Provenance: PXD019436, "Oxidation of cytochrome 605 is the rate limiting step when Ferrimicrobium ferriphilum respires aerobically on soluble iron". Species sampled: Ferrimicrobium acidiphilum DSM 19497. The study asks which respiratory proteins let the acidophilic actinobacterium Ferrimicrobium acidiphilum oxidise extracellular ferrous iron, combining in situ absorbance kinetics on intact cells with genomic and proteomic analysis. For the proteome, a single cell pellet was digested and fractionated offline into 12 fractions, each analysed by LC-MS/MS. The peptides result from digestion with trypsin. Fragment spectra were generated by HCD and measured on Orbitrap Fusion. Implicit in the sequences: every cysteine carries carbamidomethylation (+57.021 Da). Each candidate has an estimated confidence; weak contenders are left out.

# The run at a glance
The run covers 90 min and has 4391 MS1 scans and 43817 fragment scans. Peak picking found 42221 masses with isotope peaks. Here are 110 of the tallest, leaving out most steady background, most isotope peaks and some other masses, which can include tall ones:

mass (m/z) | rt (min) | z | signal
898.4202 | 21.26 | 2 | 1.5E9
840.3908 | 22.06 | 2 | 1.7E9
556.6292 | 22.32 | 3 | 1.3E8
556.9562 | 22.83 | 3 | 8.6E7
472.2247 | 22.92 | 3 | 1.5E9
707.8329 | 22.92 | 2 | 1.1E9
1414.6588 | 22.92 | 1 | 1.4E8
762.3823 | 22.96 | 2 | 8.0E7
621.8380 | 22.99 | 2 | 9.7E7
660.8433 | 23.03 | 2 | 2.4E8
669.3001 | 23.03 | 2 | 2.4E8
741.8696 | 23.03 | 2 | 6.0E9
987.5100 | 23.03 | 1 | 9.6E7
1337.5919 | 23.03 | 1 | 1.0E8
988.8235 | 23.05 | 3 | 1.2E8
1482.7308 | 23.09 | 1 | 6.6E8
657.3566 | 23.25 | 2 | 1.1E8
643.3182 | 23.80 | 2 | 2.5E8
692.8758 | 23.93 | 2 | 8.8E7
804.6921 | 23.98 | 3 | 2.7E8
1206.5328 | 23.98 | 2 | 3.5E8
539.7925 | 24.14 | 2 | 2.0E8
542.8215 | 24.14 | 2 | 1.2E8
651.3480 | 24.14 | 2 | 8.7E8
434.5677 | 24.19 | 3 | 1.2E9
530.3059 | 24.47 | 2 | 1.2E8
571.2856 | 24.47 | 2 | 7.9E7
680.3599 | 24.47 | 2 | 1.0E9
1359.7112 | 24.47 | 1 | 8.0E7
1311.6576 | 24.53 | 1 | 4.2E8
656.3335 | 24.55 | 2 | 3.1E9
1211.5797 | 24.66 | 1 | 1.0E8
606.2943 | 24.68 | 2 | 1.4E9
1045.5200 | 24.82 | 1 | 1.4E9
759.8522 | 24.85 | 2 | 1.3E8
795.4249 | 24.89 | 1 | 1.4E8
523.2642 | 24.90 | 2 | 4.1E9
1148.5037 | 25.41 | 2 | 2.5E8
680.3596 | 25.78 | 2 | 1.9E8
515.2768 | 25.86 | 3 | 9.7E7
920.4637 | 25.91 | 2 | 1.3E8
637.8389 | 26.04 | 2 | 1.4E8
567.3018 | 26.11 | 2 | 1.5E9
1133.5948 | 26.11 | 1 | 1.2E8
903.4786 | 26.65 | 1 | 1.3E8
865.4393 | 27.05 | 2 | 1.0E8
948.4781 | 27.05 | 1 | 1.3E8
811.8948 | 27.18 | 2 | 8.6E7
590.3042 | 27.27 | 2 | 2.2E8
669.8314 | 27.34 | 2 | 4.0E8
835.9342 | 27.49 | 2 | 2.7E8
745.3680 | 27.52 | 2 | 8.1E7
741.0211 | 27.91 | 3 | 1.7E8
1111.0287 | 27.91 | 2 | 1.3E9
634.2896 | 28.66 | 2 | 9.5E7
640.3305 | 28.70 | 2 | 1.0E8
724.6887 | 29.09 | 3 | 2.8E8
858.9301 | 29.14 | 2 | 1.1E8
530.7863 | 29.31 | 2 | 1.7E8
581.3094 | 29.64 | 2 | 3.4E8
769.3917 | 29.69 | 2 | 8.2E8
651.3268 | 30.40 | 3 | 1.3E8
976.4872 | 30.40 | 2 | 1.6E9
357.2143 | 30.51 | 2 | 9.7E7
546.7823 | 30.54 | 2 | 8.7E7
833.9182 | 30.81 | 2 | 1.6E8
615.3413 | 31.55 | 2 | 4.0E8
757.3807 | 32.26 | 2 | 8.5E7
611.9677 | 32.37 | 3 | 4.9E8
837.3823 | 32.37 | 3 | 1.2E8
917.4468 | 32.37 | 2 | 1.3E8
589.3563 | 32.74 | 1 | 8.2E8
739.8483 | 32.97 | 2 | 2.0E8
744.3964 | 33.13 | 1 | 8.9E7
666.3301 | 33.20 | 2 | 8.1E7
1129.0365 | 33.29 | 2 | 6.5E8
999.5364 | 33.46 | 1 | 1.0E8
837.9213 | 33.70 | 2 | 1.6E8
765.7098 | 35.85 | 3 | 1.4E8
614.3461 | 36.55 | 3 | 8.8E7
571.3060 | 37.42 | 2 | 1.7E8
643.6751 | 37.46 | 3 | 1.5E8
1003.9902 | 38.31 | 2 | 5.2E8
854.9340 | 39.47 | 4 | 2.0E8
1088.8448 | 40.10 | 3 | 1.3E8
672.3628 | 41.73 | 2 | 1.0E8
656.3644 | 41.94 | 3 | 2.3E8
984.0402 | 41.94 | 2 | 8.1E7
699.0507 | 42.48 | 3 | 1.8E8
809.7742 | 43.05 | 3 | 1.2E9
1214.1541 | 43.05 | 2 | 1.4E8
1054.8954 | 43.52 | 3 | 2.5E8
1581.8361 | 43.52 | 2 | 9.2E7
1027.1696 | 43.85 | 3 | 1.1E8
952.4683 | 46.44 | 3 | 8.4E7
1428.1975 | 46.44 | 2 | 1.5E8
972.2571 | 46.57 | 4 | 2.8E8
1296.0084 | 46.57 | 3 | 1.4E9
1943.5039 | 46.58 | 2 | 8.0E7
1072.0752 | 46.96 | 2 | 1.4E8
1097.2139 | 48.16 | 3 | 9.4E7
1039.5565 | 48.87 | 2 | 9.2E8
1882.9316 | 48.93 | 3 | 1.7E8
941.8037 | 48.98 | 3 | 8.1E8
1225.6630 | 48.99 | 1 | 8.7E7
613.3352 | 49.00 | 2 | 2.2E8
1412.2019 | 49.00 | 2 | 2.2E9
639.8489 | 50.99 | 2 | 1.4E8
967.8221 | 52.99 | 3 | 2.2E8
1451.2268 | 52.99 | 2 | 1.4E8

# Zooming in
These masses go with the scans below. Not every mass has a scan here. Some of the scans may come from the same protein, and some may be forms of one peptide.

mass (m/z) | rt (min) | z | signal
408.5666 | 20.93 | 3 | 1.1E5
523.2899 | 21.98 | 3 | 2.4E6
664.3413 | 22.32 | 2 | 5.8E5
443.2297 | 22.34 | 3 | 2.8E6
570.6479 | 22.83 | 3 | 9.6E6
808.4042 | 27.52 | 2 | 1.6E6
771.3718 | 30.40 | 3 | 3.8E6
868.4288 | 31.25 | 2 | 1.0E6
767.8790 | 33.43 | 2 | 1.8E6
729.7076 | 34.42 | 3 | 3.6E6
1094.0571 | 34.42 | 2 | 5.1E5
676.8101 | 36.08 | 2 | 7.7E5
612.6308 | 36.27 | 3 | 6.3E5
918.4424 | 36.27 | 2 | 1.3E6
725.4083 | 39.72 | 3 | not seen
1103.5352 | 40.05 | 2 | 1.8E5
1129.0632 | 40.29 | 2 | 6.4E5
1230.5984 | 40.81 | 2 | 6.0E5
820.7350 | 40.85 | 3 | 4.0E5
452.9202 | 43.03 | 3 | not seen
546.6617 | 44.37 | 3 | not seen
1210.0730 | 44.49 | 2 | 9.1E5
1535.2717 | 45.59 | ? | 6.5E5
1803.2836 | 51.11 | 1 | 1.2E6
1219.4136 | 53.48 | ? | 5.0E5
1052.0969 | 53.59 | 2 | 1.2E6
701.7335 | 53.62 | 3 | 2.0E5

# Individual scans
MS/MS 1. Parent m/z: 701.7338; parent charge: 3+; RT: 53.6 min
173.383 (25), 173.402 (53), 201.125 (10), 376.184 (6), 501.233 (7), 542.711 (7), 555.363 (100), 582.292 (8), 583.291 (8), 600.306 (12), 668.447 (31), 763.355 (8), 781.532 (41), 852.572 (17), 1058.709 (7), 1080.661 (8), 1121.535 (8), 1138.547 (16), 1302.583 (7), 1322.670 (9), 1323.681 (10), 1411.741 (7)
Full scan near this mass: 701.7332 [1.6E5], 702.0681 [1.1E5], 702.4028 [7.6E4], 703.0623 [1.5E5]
Explained peaks: 555.363 y_5, 668.447 y_6, 781.532 y_7, 852.572 y_8, 501.233 b_5, 600.306 b_6, 1138.547 b_10, 1322.670 b_12, 582.292 b_6-H2O, 201.125 a_2, 1323.681 b_12 M+1
Peptide call: EVNTGVYIFDLALLPVAIR (confidence 99%)
Protein: Bifunctional protein GlmU (glmU2, A0A0D8FUV3)

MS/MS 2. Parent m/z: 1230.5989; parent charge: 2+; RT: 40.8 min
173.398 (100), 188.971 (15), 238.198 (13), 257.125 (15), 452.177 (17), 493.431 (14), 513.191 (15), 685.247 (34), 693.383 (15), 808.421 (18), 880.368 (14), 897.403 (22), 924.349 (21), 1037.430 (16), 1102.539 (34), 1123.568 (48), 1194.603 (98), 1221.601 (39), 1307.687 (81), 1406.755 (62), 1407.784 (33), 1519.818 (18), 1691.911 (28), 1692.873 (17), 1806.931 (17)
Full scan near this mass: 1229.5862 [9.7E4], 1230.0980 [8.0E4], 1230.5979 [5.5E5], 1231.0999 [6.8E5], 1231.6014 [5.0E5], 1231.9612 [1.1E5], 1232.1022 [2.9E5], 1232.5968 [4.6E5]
Explained peaks: 808.421 y_7, 1123.568 y_10, 1194.603 y_11, 1307.687 y_12, 1406.755 y_13, 1806.931 y_17, 1102.539 y_21++, 257.125 b_2, 452.177 b_4-NH3, 1037.430 b_10-NH3, 1221.601 precursor-H2O++, 513.191 PDAND internal
Peptide call: QQPDANDGDIVIATVDDQFGTIK (confidence 90%)
Protein: LexA repressor (lexA, A0A0D8FVT6)

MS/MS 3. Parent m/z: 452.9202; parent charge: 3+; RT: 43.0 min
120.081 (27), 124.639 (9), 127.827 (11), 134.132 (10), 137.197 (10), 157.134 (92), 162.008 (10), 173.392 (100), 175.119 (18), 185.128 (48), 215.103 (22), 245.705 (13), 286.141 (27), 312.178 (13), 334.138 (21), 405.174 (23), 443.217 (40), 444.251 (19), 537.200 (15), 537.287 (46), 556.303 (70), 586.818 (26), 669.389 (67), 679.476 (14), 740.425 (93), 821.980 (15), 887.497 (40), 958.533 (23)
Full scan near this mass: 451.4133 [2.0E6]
Explained peaks: 175.119 y_1, 312.178 y_2, 443.217 y_3, 556.303 y_4, 669.389 y_5, 740.425 y_6, 887.497 y_7, 444.251 y_7++, 958.533 y_8, 537.287 y_9++, 586.818 y_10++, 185.128 b_2, 157.134 a_2, 215.103 VD internal, 286.141 VDA internal, 334.138 DAF internal, 120.081 Imm-F
Peptide call: ALVDAFALLMHR (confidence 99%)
Protein: Cyclic di-GMP phosphodiesterase Gmr (gmr5, A0A0D8FU03)

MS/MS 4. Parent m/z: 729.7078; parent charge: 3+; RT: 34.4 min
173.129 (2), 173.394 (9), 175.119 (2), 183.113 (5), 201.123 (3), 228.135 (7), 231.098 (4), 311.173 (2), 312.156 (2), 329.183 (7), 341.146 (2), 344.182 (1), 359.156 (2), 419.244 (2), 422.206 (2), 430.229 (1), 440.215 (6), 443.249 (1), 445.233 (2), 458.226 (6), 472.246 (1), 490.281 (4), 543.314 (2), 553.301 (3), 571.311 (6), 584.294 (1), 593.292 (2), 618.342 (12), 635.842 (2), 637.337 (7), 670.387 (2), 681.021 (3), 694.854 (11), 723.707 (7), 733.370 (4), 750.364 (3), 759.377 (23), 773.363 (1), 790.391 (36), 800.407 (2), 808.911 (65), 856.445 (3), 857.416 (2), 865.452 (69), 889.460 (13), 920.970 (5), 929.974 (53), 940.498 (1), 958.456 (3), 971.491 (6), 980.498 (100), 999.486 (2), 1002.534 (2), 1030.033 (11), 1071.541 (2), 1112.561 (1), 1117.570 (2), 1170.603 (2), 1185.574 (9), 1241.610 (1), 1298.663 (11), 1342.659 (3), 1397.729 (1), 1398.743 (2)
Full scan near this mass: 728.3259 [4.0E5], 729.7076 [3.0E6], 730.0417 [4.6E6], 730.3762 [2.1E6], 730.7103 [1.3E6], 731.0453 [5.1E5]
Explained peaks: 175.119 y_1, 419.244 y_3, 490.281 y_4, 618.342 y_5, 733.370 y_6, 790.391 y_7, 889.460 y_8, 445.233 y_8++, 1002.534 y_9, 1117.570 y_10, 637.337 y_11++, 694.854 y_12++, 759.377 y_13++, 808.911 y_14++, 865.452 y_15++, 929.974 y_16++, 980.498 y_17++, 1030.033 y_18++, 228.135 b_3, 329.183 b_4, 458.226 b_5, 571.311 b_6, 670.387 b_7, 1185.574 b_11, 593.292 b_11++, 1298.663 b_12, 1397.729 b_13, 773.363 y_7-NH3, 750.364 y_13-H2O++, 856.445 y_15-H2O++, 920.970 y_16-H2O++, 971.491 y_17-H2O++, 311.173 b_4-H2O, 440.215 b_5-H2O, 553.301 b_6-H2O, 584.294 b_11-H2O++, 430.229 a_5, 543.314 a_6, 723.707 precursor-H2O+++, 173.129 VT-CO internal, 183.113 VT-H2O internal, 201.123 VT internal, 231.098 TE internal, 344.182 TEI internal, 443.249 VTEI internal, 1398.743 b_13 M+1
Peptide call: GAVTEIVEDRDLVGDQAMIR (confidence 99%)
Protein: Bifunctional protein GlmU (glmU2, A0A0D8FUV3)

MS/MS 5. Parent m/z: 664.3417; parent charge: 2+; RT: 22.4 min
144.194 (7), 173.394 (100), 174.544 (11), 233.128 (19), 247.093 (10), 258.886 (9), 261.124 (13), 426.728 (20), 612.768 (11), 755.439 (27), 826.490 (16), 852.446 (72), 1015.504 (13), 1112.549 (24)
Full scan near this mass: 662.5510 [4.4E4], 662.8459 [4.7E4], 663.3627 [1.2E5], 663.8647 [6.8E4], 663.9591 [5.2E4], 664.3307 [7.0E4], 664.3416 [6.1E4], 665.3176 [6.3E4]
Explained peaks: 755.439 y_7, 826.490 y_8
Peptide call: GYGSHAPEIVAAR (confidence 60%); else another sequence or form (confidence 40%)
Protein: Bifunctional protein GlmU (glmU2, A0A0D8FUV3), if the peptide is right

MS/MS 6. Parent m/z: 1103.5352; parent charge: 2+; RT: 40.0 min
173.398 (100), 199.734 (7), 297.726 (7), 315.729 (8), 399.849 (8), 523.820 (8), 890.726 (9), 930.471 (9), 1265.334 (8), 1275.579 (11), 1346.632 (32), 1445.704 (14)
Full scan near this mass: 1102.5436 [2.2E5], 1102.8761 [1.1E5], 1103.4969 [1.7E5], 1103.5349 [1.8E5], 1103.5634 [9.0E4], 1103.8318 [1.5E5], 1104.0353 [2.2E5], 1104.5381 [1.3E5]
Explained peaks: 930.471 y_9, 1275.579 y_12, 1346.632 y_13, 1445.704 y_14
Peptide call: VSAFNELVAESEAADQRGEAL (confidence 60%); else another sequence or form (confidence 40%)
Protein: Energy-dependent translational throttle protein EttA (ettA, A0A0D8FU70), if the peptide is right

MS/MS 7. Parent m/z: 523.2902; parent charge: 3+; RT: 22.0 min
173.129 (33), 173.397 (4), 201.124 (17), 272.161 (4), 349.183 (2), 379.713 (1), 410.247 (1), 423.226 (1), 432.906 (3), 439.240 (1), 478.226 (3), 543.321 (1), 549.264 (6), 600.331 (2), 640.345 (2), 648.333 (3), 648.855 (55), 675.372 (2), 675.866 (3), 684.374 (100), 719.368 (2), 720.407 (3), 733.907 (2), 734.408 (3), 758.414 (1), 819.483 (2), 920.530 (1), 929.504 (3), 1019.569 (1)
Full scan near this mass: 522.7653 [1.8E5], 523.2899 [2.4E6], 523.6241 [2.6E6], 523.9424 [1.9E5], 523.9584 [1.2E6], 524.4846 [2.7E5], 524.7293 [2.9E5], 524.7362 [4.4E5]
Explained peaks: 349.183 y_3, 478.226 y_4, 549.264 y_5, 648.333 y_6, 719.368 y_7, 929.504 y_9, 600.331 y_11++, 648.855 y_12++, 432.906 y_12+++, 684.374 y_13++, 733.907 y_14++, 201.124 b_2, 272.161 b_3, 920.530 b_9, 640.345 y_12-NH3++, 675.372 y_13-H2O++, 675.866 y_13-NH3++, 173.129 a_2, 439.240 APNR internal, 734.408 y_14++ M+1
Peptide call: TVAPNRPIAVAESSR (confidence 99%)
Protein: Dihydrolipoamide acetyltransferase component of pyruvate dehydrogenase complex (pdhC2, A0A0D8FX82)

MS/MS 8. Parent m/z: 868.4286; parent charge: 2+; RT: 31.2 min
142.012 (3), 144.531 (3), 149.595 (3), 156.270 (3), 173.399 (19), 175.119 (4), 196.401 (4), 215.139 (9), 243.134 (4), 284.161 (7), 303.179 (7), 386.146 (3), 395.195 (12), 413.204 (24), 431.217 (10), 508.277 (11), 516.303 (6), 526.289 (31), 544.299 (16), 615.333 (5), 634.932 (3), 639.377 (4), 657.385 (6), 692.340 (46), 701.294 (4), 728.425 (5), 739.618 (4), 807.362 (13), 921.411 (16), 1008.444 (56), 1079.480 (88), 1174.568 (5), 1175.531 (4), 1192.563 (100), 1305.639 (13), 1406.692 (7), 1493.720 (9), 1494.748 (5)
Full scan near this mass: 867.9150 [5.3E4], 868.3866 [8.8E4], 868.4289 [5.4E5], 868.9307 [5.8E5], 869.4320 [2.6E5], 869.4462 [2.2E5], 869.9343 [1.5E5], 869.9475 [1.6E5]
Explained peaks: 175.119 y_1, 303.179 y_2, 692.340 y_5, 807.362 y_6, 921.411 y_7, 1008.444 y_8, 1079.480 y_9, 1192.563 y_10, 1305.639 y_11, 1406.692 y_12, 1493.720 y_13, 243.134 b_2, 431.217 b_4, 544.299 b_5, 657.385 b_6, 728.425 b_7, 1174.568 y_10-H2O, 1175.531 y_10-NH3, 413.204 b_4-H2O, 526.289 b_5-H2O, 639.377 b_6-H2O, 215.139 a_2, 516.303 a_5
Peptide call: EISTIIASNDPYEQR (confidence 99%)
Protein: Cyclic di-GMP phosphodiesterase Gmr (gmr5, A0A0D8FU03)

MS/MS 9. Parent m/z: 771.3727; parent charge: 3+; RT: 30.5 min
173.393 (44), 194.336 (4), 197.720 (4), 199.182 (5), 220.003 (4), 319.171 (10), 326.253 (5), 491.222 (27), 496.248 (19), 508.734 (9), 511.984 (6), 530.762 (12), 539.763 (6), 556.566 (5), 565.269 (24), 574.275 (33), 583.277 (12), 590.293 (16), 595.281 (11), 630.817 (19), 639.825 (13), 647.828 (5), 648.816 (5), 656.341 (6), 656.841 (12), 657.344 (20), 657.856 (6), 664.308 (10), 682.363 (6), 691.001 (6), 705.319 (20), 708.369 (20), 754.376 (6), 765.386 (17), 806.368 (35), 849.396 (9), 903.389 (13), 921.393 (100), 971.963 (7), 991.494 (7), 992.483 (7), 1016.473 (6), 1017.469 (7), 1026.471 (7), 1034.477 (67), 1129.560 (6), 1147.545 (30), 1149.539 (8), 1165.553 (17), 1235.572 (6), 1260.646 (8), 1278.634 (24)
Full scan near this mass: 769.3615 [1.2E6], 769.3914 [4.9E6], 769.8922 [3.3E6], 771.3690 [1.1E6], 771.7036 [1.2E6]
Explained peaks: 319.171 y_3, 491.222 y_5, 590.293 y_6, 705.319 y_7, 806.368 y_8, 921.393 y_9, 1034.477 y_10, 1147.545 y_11, 574.275 y_11++, 595.281 b_6, 708.369 b_7, 765.386 b_8, 991.494 b_10, 496.248 b_10++, 539.763 b_11++, 1165.553 b_12, 583.277 b_12++, 1278.634 b_13, 639.825 b_13++, 903.389 y_9-H2O, 1016.473 y_10-H2O, 1017.469 y_10-NH3, 508.734 y_10-H2O++, 1129.560 y_11-H2O, 565.269 y_11-H2O++, 530.762 b_11-H2O++, 1260.646 b_13-H2O, 630.817 b_13-H2O++
Peptide call: IGSHAEIGPESSLIDTDVGDGSR (confidence 99%)
Protein: Bifunctional protein GlmU (glmU2, A0A0D8FUV3)

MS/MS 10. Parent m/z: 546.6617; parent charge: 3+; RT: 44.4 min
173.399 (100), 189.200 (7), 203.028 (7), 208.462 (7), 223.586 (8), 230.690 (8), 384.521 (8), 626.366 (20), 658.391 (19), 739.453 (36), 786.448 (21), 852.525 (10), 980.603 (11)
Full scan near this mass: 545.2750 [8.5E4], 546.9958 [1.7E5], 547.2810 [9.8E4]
Explained peaks: 658.391 y_6, 786.448 y_7, 626.366 b_5, 739.453 b_6, 852.525 b_7, 980.603 b_8
Peptide call: RLDQLLIQIAEIGR (confidence 90%)
Protein: N-carbamoyl-L-amino acid hydrolase (amaB, A0A0D8FXD8)

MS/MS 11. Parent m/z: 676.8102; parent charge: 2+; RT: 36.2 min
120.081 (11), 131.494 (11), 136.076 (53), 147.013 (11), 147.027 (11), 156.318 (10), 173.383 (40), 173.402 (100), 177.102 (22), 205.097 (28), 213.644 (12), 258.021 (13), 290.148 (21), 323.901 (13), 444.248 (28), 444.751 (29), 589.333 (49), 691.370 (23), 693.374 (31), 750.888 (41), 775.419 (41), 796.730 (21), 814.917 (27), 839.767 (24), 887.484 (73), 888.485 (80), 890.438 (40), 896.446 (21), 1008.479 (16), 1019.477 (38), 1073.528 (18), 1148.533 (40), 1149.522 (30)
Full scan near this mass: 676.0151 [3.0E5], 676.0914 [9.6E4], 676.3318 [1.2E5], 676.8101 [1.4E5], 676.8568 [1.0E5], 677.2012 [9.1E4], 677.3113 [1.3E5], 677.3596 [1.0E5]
Explained peaks: 290.148 y_2, 589.333 y_5, 775.419 y_6, 890.438 y_7, 1019.477 y_8, 1148.533 y_9, 205.097 b_2, 177.102 a_2, 120.081 Imm-F
Peptide call: GFEEDWSVIDR (confidence 99%)
Protein: tRNA pseudouridine synthase A (truA, A0A0D8FX01)

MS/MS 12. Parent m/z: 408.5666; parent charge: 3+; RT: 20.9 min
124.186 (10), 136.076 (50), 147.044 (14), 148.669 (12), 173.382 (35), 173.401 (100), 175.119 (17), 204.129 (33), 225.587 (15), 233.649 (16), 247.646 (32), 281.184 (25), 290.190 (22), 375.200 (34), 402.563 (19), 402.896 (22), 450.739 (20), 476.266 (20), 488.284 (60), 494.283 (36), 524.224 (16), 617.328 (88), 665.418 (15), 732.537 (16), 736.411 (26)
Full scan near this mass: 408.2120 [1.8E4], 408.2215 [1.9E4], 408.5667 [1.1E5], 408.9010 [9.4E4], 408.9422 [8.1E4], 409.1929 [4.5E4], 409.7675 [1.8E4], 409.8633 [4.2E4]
Explained peaks: 175.119 y_1, 375.200 y_3, 488.284 y_4, 617.328 y_5, 204.129 b_3++, 494.283 b_4, 247.646 b_4++, 736.411 b_6, 476.266 b_4-H2O, 402.563 precursor-H2O+++, 402.896 precursor-NH3+++
Peptide call: RIHSIELAER (confidence 99%)
Protein: tRNA pseudouridine synthase A (truA, A0A0D8FX01)

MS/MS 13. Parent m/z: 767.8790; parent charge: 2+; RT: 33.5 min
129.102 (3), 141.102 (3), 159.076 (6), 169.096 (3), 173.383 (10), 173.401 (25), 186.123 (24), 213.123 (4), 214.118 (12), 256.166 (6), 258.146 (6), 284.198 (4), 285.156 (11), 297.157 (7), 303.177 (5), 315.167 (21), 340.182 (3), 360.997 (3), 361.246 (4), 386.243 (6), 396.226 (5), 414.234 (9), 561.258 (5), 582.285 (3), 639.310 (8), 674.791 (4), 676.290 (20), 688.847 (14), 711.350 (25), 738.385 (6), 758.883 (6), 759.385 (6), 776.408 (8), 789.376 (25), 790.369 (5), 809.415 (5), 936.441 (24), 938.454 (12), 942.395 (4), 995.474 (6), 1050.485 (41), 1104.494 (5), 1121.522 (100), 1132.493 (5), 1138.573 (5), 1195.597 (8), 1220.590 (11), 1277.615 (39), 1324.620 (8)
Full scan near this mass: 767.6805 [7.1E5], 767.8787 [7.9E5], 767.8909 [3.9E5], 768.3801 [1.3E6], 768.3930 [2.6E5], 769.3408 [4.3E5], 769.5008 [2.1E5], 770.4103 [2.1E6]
Explained peaks: 303.177 y_3, 561.258 y_5, 676.290 y_6, 789.376 y_7, 936.441 y_8, 1050.485 y_9, 1121.522 y_10, 1220.590 y_11, 1277.615 y_12, 639.310 y_12++, 688.847 y_13++, 159.076 b_2, 258.146 b_3, 315.167 b_4, 414.234 b_5, 1104.494 y_10-NH3, 297.157 b_4-H2O, 396.226 b_5-H2O, 582.285 b_7-NH3, 256.166 VGV internal, 285.156 VAN internal
Peptide call: SAVGVANFIDEEGAR (confidence 99%)
Protein: N-carbamoyl-L-amino acid hydrolase (amaB, A0A0D8FXD8)
Looks chimeric with: LPEGSIEAAYLESR/2 at m/z 767.89, with 809.415 y_7, 938.454 y_8, 1138.573 y_10, 1195.597 y_11

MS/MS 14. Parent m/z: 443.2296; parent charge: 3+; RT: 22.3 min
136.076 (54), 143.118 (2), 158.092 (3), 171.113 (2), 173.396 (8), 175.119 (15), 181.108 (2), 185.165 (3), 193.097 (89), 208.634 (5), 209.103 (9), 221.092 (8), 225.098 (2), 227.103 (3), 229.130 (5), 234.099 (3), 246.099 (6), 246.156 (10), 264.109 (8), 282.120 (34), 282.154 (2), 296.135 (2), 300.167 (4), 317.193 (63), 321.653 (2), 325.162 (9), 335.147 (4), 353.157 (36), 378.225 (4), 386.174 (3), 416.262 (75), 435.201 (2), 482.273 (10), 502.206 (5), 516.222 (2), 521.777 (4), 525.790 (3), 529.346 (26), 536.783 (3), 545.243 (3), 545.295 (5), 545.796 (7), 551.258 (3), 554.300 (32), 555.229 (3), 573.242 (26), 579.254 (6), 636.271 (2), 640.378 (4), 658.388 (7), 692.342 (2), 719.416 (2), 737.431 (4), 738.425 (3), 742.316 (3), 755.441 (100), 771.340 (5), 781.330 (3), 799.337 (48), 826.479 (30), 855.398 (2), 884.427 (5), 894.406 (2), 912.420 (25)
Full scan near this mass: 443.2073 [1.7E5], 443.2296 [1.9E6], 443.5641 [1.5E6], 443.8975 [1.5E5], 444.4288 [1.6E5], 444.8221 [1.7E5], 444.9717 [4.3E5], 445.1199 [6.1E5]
Explained peaks: 175.119 y_1, 246.156 y_2, 317.193 y_3, 416.262 y_4, 208.634 y_4++, 529.346 y_5, 658.388 y_6, 755.441 y_7, 378.225 y_7++, 826.479 y_8, 482.273 y_9++, 525.790 y_10++, 554.300 y_11++, 221.092 b_2, 502.206 b_5, 573.242 b_6, 799.337 b_8, 912.420 b_9, 158.092 y_1-NH3, 229.130 y_2-NH3, 300.167 y_3-NH3, 640.378 y_6-H2O, 737.431 y_7-H2O, 545.295 y_11-H2O++, 555.229 b_6-H2O, 781.330 b_8-H2O, 894.406 b_9-H2O, 193.097 a_2, 545.243 a_6, 771.340 a_8, 884.427 a_9, 143.118 VA-CO internal, 171.113 VA internal, 181.108 HA-CO internal, 209.103 HA internal, 225.098 SH internal, 227.103 PE internal, 264.109 GSH-H2O internal, 282.120 GSH internal, 296.135 SHA internal, 353.157 GSHA internal, 435.201 HAPE internal, 136.076 Imm-Y
Peptide call: GYGSHAPEIVAAR (confidence 99%)
Protein: Bifunctional protein GlmU (glmU2, A0A0D8FUV3)

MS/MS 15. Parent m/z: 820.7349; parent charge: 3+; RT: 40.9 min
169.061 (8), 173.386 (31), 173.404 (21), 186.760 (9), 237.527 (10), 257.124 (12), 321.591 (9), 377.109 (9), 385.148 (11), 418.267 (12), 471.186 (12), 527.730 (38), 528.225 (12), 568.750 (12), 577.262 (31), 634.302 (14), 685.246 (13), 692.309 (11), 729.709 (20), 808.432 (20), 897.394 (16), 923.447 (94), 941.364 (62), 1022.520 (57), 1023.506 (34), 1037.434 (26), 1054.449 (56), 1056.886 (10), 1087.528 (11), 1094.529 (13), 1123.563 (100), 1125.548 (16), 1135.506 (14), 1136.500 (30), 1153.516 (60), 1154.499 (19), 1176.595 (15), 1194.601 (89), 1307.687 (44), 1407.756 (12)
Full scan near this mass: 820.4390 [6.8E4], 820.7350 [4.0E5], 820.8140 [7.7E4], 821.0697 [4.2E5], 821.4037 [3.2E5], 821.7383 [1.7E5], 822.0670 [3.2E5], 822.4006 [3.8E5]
The same neutral mass as scan 2, in a different charge state and at about the same time. Shared peaks include that scan's b_2, y_10, y_11 and y_12.
Explained peaks: 418.267 y_4, 923.447 y_8, 1022.520 y_9, 1123.563 y_10, 1194.601 y_11, 1307.687 y_12, 257.124 b_2, 941.364 b_9, 1054.449 b_10, 1153.516 b_11, 1176.595 y_11-H2O, 1135.506 b_11-H2O, 1136.500 b_11-NH3
Peptide call: QQPDANDGDIVIATVDDQFGTIK (confidence 90%)
Protein: LexA repressor (lexA, A0A0D8FVT6)

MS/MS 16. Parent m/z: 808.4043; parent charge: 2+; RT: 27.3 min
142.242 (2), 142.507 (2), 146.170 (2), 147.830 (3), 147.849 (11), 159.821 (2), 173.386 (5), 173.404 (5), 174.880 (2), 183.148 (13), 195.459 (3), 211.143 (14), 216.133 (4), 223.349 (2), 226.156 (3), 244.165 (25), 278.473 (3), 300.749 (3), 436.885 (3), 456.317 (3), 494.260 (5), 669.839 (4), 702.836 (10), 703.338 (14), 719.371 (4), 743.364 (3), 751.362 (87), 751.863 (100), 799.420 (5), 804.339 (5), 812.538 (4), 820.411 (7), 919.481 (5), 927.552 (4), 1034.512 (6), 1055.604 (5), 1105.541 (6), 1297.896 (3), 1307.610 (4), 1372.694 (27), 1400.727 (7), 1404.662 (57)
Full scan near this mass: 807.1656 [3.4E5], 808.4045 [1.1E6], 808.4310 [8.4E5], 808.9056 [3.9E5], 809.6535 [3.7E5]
Explained peaks: 719.371 y_7, 820.411 y_8, 919.481 y_9, 1034.512 y_10, 1105.541 y_11, 1307.610 y_13, 1404.662 y_14, 702.836 y_14++, 751.362 y_15++, 211.143 b_2, 183.148 a_2, 703.338 y_14++ M+1, 751.863 y_15++ M+1
Peptide call: LPPSDADVTTLSGGER isolated at M+1 (confidence 99%)
Protein: Energy-dependent translational throttle protein EttA (ettA, A0A0D8FU70)

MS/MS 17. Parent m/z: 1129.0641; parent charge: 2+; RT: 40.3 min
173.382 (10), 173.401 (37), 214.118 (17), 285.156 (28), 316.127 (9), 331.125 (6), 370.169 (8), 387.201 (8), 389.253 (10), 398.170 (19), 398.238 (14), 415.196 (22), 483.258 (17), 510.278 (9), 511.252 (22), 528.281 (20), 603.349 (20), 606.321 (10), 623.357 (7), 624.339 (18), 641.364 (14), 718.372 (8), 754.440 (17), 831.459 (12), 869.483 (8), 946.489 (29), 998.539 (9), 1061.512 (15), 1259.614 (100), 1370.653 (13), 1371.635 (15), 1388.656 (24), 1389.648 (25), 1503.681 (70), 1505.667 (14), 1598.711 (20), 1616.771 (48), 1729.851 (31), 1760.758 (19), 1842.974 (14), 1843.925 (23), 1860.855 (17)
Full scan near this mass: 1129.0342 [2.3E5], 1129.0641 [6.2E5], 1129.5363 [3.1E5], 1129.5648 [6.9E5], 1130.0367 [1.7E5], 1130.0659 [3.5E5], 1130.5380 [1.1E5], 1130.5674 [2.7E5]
Explained peaks: 389.253 y_3, 603.349 y_5, 718.372 y_6, 831.459 y_7, 946.489 y_8, 1061.512 y_9, 1259.614 y_11, 1388.656 y_12, 1503.681 y_13, 1616.771 y_14, 1729.851 y_15, 316.127 b_4, 415.196 b_5, 528.281 b_6, 641.364 b_7, 754.440 b_8, 869.483 b_9, 1370.653 y_12-H2O, 1371.635 y_12-NH3, 398.170 b_5-NH3, 511.252 b_6-NH3, 623.357 b_7-H2O, 624.339 b_7-NH3, 387.201 a_5, 214.118 NV internal, 1389.648 y_12 M+1
Peptide call: SGGNVLLLDEPTN(deam)DLDVDTLR (confidence 99%)
Protein: Energy-dependent translational throttle protein EttA (ettA, A0A0D8FU70)

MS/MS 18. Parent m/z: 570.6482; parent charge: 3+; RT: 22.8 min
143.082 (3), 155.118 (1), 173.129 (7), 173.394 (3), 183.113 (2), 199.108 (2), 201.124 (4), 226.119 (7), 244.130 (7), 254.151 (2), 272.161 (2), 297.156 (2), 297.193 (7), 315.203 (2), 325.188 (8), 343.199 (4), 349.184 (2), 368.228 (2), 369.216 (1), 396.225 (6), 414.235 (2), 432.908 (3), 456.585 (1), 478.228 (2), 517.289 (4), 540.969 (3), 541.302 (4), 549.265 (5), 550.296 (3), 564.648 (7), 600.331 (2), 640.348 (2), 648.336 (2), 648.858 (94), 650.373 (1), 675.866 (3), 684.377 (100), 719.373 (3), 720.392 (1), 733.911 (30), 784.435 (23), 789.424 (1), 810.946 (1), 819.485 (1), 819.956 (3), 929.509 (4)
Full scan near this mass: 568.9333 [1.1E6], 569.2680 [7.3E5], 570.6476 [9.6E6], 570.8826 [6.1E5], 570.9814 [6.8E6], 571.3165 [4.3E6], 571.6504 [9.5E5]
Relative to scan 7, this peptide measures about 142.07 Da heavier. Shared peaks include that scan's y_5, y_6, y_7, y_9, y_11++, y_12++, y_13++ and y_14++. Shifted by that mass: that scan's b_2 to 343.199 (b_4 here), b_3 to 414.235 (b_5 here).
Explained peaks: 349.184 y_3, 478.228 y_4, 549.265 y_5, 648.336 y_6, 719.373 y_7, 929.509 y_9, 600.331 y_11++, 648.858 y_12++, 684.377 y_13++, 733.911 y_14++, 784.435 y_15++, 819.956 y_16++, 143.082 b_2, 244.130 b_3, 343.199 b_4, 414.235 b_5, 640.348 y_12-NH3++, 675.866 y_13-NH3++, 810.946 y_16-H2O++, 226.119 b_3-H2O, 325.188 b_4-H2O, 396.225 b_5-H2O, 315.203 a_4, 564.648 precursor-H2O+++, 173.129 TV-CO internal, 183.113 TV-H2O internal, 201.124 TV internal, 254.151 ATV-H2O internal, 272.161 ATV internal, 369.216 TVAP internal
Peptide call: AATVAPNRPIAVAESSR (confidence 99%)
Protein: Dihydrolipoamide acetyltransferase component of pyruvate dehydrogenase complex (pdhC2, A0A0D8FX82)

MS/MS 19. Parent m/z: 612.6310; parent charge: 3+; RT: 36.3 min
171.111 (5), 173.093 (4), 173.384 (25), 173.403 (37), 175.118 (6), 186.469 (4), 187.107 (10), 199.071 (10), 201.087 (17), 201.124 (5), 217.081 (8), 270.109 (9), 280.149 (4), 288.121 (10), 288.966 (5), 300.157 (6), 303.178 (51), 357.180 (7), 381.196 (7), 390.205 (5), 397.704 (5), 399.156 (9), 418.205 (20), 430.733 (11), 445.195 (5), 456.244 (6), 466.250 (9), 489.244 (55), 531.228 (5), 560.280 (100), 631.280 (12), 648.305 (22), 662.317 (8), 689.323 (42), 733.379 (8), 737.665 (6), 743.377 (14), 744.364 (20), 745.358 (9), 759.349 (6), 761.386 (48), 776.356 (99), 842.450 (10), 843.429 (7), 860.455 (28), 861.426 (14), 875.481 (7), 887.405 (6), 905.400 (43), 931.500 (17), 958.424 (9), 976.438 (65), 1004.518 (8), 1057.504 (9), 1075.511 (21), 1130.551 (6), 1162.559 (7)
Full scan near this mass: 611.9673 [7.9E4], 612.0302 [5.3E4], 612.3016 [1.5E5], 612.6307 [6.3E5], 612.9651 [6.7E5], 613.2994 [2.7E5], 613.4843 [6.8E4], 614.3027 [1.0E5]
Explained peaks: 175.118 y_1, 303.178 y_2, 418.205 y_3, 489.244 y_4, 560.280 y_5, 689.323 y_6, 776.356 y_7, 905.400 y_8, 976.438 y_9, 1075.511 y_10, 187.107 b_2, 648.305 b_6, 761.386 b_7, 860.455 b_8, 931.500 b_9, 958.424 y_9-H2O, 1057.504 y_10-H2O, 631.280 b_6-NH3, 743.377 b_7-H2O, 744.364 b_7-NH3, 842.450 b_8-H2O, 843.429 b_8-NH3, 1130.551 b_11-NH3, 173.093 AE-CO internal, 199.071 ES-H2O internal, 201.087 AE internal, 217.081 ES internal, 270.109 AES-H2O internal, 288.121 AES internal, 300.157 VAE internal, 357.180 NEL internal, 456.244 NELV internal
Peptide call: VSAFNELVAESEAADQR (confidence 99%)
Protein: Energy-dependent translational throttle protein EttA (ettA, A0A0D8FU70)

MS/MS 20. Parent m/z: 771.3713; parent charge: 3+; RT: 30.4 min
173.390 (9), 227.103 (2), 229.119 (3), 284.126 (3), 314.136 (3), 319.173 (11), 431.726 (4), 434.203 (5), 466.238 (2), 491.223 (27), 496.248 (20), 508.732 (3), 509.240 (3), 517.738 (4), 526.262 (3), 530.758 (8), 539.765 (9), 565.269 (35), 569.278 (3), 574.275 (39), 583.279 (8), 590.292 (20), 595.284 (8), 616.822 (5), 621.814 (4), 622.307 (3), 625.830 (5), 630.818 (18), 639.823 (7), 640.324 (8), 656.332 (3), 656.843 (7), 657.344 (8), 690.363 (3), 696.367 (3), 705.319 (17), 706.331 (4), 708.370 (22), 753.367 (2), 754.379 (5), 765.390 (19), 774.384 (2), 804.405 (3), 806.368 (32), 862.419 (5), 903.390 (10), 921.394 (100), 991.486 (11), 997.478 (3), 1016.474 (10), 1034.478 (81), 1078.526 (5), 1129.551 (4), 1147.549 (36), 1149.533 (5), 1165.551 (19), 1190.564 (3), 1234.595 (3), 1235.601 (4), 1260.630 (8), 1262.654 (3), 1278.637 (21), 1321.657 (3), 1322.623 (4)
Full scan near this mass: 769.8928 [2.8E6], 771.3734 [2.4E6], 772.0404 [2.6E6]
Same precursor as scan 9 and at about the same time. The peaks in common include scan 9's y_3, y_5, y_6, y_7, y_8, y_9, y_10 and y_11.
Explained peaks: 319.173 y_3, 434.203 y_4, 491.223 y_5, 590.292 y_6, 705.319 y_7, 806.368 y_8, 921.394 y_9, 1034.478 y_10, 517.738 y_10++, 1147.549 y_11, 1234.595 y_12, 466.238 b_5, 595.284 b_6, 708.370 b_7, 765.390 b_8, 431.726 b_9++, 991.486 b_10, 496.248 b_10++, 1078.526 b_11, 539.765 b_11++, 1165.551 b_12, 583.279 b_12++, 1278.637 b_13, 639.823 b_13++, 696.367 b_14++, 804.405 b_16++, 997.478 b_20++, 903.390 y_9-H2O, 1016.474 y_10-H2O, 508.732 y_10-H2O++, 1129.551 y_11-H2O, 690.363 b_7-H2O, 530.758 b_11-H2O++, 1260.630 b_13-H2O, 630.818 b_13-H2O++, 227.103 PE internal, 229.119 ID internal, 284.126 GPE internal, 314.136 PES internal, 640.324 b_13++ M+1, 1235.601 y_12 M+1
Peptide call: IGSHAEIGPESSLIDTDVGDGSR (confidence 99%)
Protein: Bifunctional protein GlmU (glmU2, A0A0D8FUV3)

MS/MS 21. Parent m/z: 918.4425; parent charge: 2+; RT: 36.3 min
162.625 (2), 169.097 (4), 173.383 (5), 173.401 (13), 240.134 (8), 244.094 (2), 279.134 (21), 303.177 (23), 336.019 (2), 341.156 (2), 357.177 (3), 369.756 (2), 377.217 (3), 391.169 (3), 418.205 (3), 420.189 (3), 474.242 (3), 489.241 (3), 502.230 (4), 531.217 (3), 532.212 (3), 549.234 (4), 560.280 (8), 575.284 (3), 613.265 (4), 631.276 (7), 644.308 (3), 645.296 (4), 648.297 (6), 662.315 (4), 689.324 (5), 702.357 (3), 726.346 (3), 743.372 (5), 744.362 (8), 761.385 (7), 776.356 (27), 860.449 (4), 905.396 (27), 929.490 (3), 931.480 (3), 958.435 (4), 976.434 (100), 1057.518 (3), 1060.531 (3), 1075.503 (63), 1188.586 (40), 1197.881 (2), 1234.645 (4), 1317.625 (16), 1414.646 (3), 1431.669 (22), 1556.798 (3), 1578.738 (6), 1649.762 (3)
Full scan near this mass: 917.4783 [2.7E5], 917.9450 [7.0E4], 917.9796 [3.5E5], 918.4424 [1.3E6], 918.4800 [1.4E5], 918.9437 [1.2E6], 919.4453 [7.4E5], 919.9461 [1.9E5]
Same neutral mass as scan 19, at another charge and at about the same time. Shared peaks include that scan's y_3, y_4, y_5, y_6, y_7, y_8, y_9 and y_10.
Explained peaks: 303.177 y_2, 418.205 y_3, 489.241 y_4, 560.280 y_5, 689.324 y_6, 776.356 y_7, 905.396 y_8, 976.434 y_9, 1075.503 y_10, 1188.586 y_11, 1317.625 y_12, 1431.669 y_13, 1578.738 y_14, 1649.762 y_15, 648.297 b_6, 761.385 b_7, 860.449 b_8, 931.480 b_9, 1060.531 b_10, 958.435 y_9-H2O, 1414.646 y_13-NH3, 169.097 b_2-H2O, 240.134 b_3-H2O, 502.230 b_5-NH3, 631.276 b_6-NH3, 743.372 b_7-H2O, 744.362 b_7-NH3, 244.094 NE internal, 357.177 NEL internal, 420.189 SAFN internal
Peptide call: VSAFNELVAESEAADQR (confidence 99%)
Protein: Energy-dependent translational throttle protein EttA (ettA, A0A0D8FU70)

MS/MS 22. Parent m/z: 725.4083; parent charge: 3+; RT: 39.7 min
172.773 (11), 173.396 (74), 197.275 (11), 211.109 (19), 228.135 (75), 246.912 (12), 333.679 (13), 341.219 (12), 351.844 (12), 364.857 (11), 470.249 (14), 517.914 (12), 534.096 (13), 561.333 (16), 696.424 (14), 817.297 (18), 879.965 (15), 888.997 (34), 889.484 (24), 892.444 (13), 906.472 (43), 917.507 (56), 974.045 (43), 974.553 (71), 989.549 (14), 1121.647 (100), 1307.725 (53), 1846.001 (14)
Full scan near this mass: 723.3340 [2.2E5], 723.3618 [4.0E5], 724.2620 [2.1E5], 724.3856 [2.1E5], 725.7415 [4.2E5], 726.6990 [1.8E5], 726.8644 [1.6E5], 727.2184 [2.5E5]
Explained peaks: 470.249 y_4, 696.424 y_6, 1121.647 y_10, 561.333 y_10++, 1307.725 y_11, 888.997 y_16++, 917.507 y_17++, 974.045 y_18++, 228.135 b_2, 341.219 b_3, 211.109 b_2-NH3, 974.553 y_18++ M+1
Peptide call: VQIGPGTTIWPNTLLLGHTR (confidence 90%)
Protein: Bifunctional protein GlmU (glmU2, A0A0D8FUV3)

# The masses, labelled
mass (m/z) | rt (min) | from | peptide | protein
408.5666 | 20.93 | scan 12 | RIHSIELAER | truA
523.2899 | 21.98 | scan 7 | TVAPNRPIAVAESSR | pdhC2
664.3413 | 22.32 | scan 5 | GYGSHAPEIVAAR (uncertain) | glmU2, if the peptide is right
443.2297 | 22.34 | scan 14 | GYGSHAPEIVAAR | glmU2
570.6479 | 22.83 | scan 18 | AATVAPNRPIAVAESSR | pdhC2
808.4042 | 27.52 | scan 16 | LPPSDADVTTLSGGER isolated at M+1 | ettA
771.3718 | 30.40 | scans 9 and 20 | IGSHAEIGPESSLIDTDVGDGSR | glmU2
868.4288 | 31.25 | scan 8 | EISTIIASNDPYEQR | gmr5
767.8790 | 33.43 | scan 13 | SAVGVANFIDEEGAR | amaB
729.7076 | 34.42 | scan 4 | GAVTEIVEDRDLVGDQAMIR | glmU2
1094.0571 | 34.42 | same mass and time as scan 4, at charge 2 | GAVTEIVEDRDLVGDQAMIR | glmU2
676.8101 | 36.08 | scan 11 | GFEEDWSVIDR | truA
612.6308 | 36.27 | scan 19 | VSAFNELVAESEAADQR | ettA
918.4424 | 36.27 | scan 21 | VSAFNELVAESEAADQR | ettA
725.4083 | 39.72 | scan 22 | VQIGPGTTIWPNTLLLGHTR | glmU2
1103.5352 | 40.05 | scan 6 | VSAFNELVAESEAADQRGEAL (uncertain) | ettA, if the peptide is right
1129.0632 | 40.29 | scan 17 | SGGNVLLLDEPTN(deam)DLDVDTLR | ettA
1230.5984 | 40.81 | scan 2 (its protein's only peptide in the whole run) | QQPDANDGDIVIATVDDQFGTIK | lexA (rests on one peptide)
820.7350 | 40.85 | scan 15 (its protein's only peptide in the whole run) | QQPDANDGDIVIATVDDQFGTIK | lexA (rests on one peptide)
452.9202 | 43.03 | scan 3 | ALVDAFALLMHR | gmr5
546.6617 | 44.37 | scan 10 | RLDQLLIQIAEIGR | amaB
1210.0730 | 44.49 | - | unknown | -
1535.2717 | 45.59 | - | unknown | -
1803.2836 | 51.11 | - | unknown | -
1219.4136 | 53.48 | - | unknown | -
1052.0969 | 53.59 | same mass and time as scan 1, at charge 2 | EVNTGVYIFDLALLPVAIR | glmU2
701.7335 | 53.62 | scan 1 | EVNTGVYIFDLALLPVAIR | glmU2

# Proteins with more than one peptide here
- Scans 1, 4, 9, 14, 20 and 22: 5 peptides of Bifunctional protein GlmU (glmU2, A0A0D8FUV3). These scans cover residues 67-79, 162-200 and 281-323 of its 365 residues. Scan 5 may belong here too.
- Scans 3 and 8: 2 peptides of Cyclic di-GMP phosphodiesterase Gmr (gmr5, A0A0D8FU03). These scans cover residues 18-32 and 94-105 of its 769 residues.
- Scans 7 and 18: 2 peptides of Dihydrolipoamide acetyltransferase component of pyruvate dehydrogenase complex (pdhC2, A0A0D8FX82). These scans cover residues 98-114 of its 424 residues.
- Scans 10 and 13: 2 peptides of N-carbamoyl-L-amino acid hydrolase (amaB, A0A0D8FXD8). These scans cover residues 6-19 and 116-130 of its 400 residues.
- Scans 11 and 12: 2 peptides of tRNA pseudouridine synthase A (truA, A0A0D8FX01). These scans cover residues 180-189 and 270-280 of its 300 residues.
- Scans 16, 17, 19 and 21: 3 peptides of Energy-dependent translational throttle protein EttA (ettA, A0A0D8FU70). These scans cover residues 164-179, 302-318 and 474-494 of its 568 residues. Scan 6 may belong here too.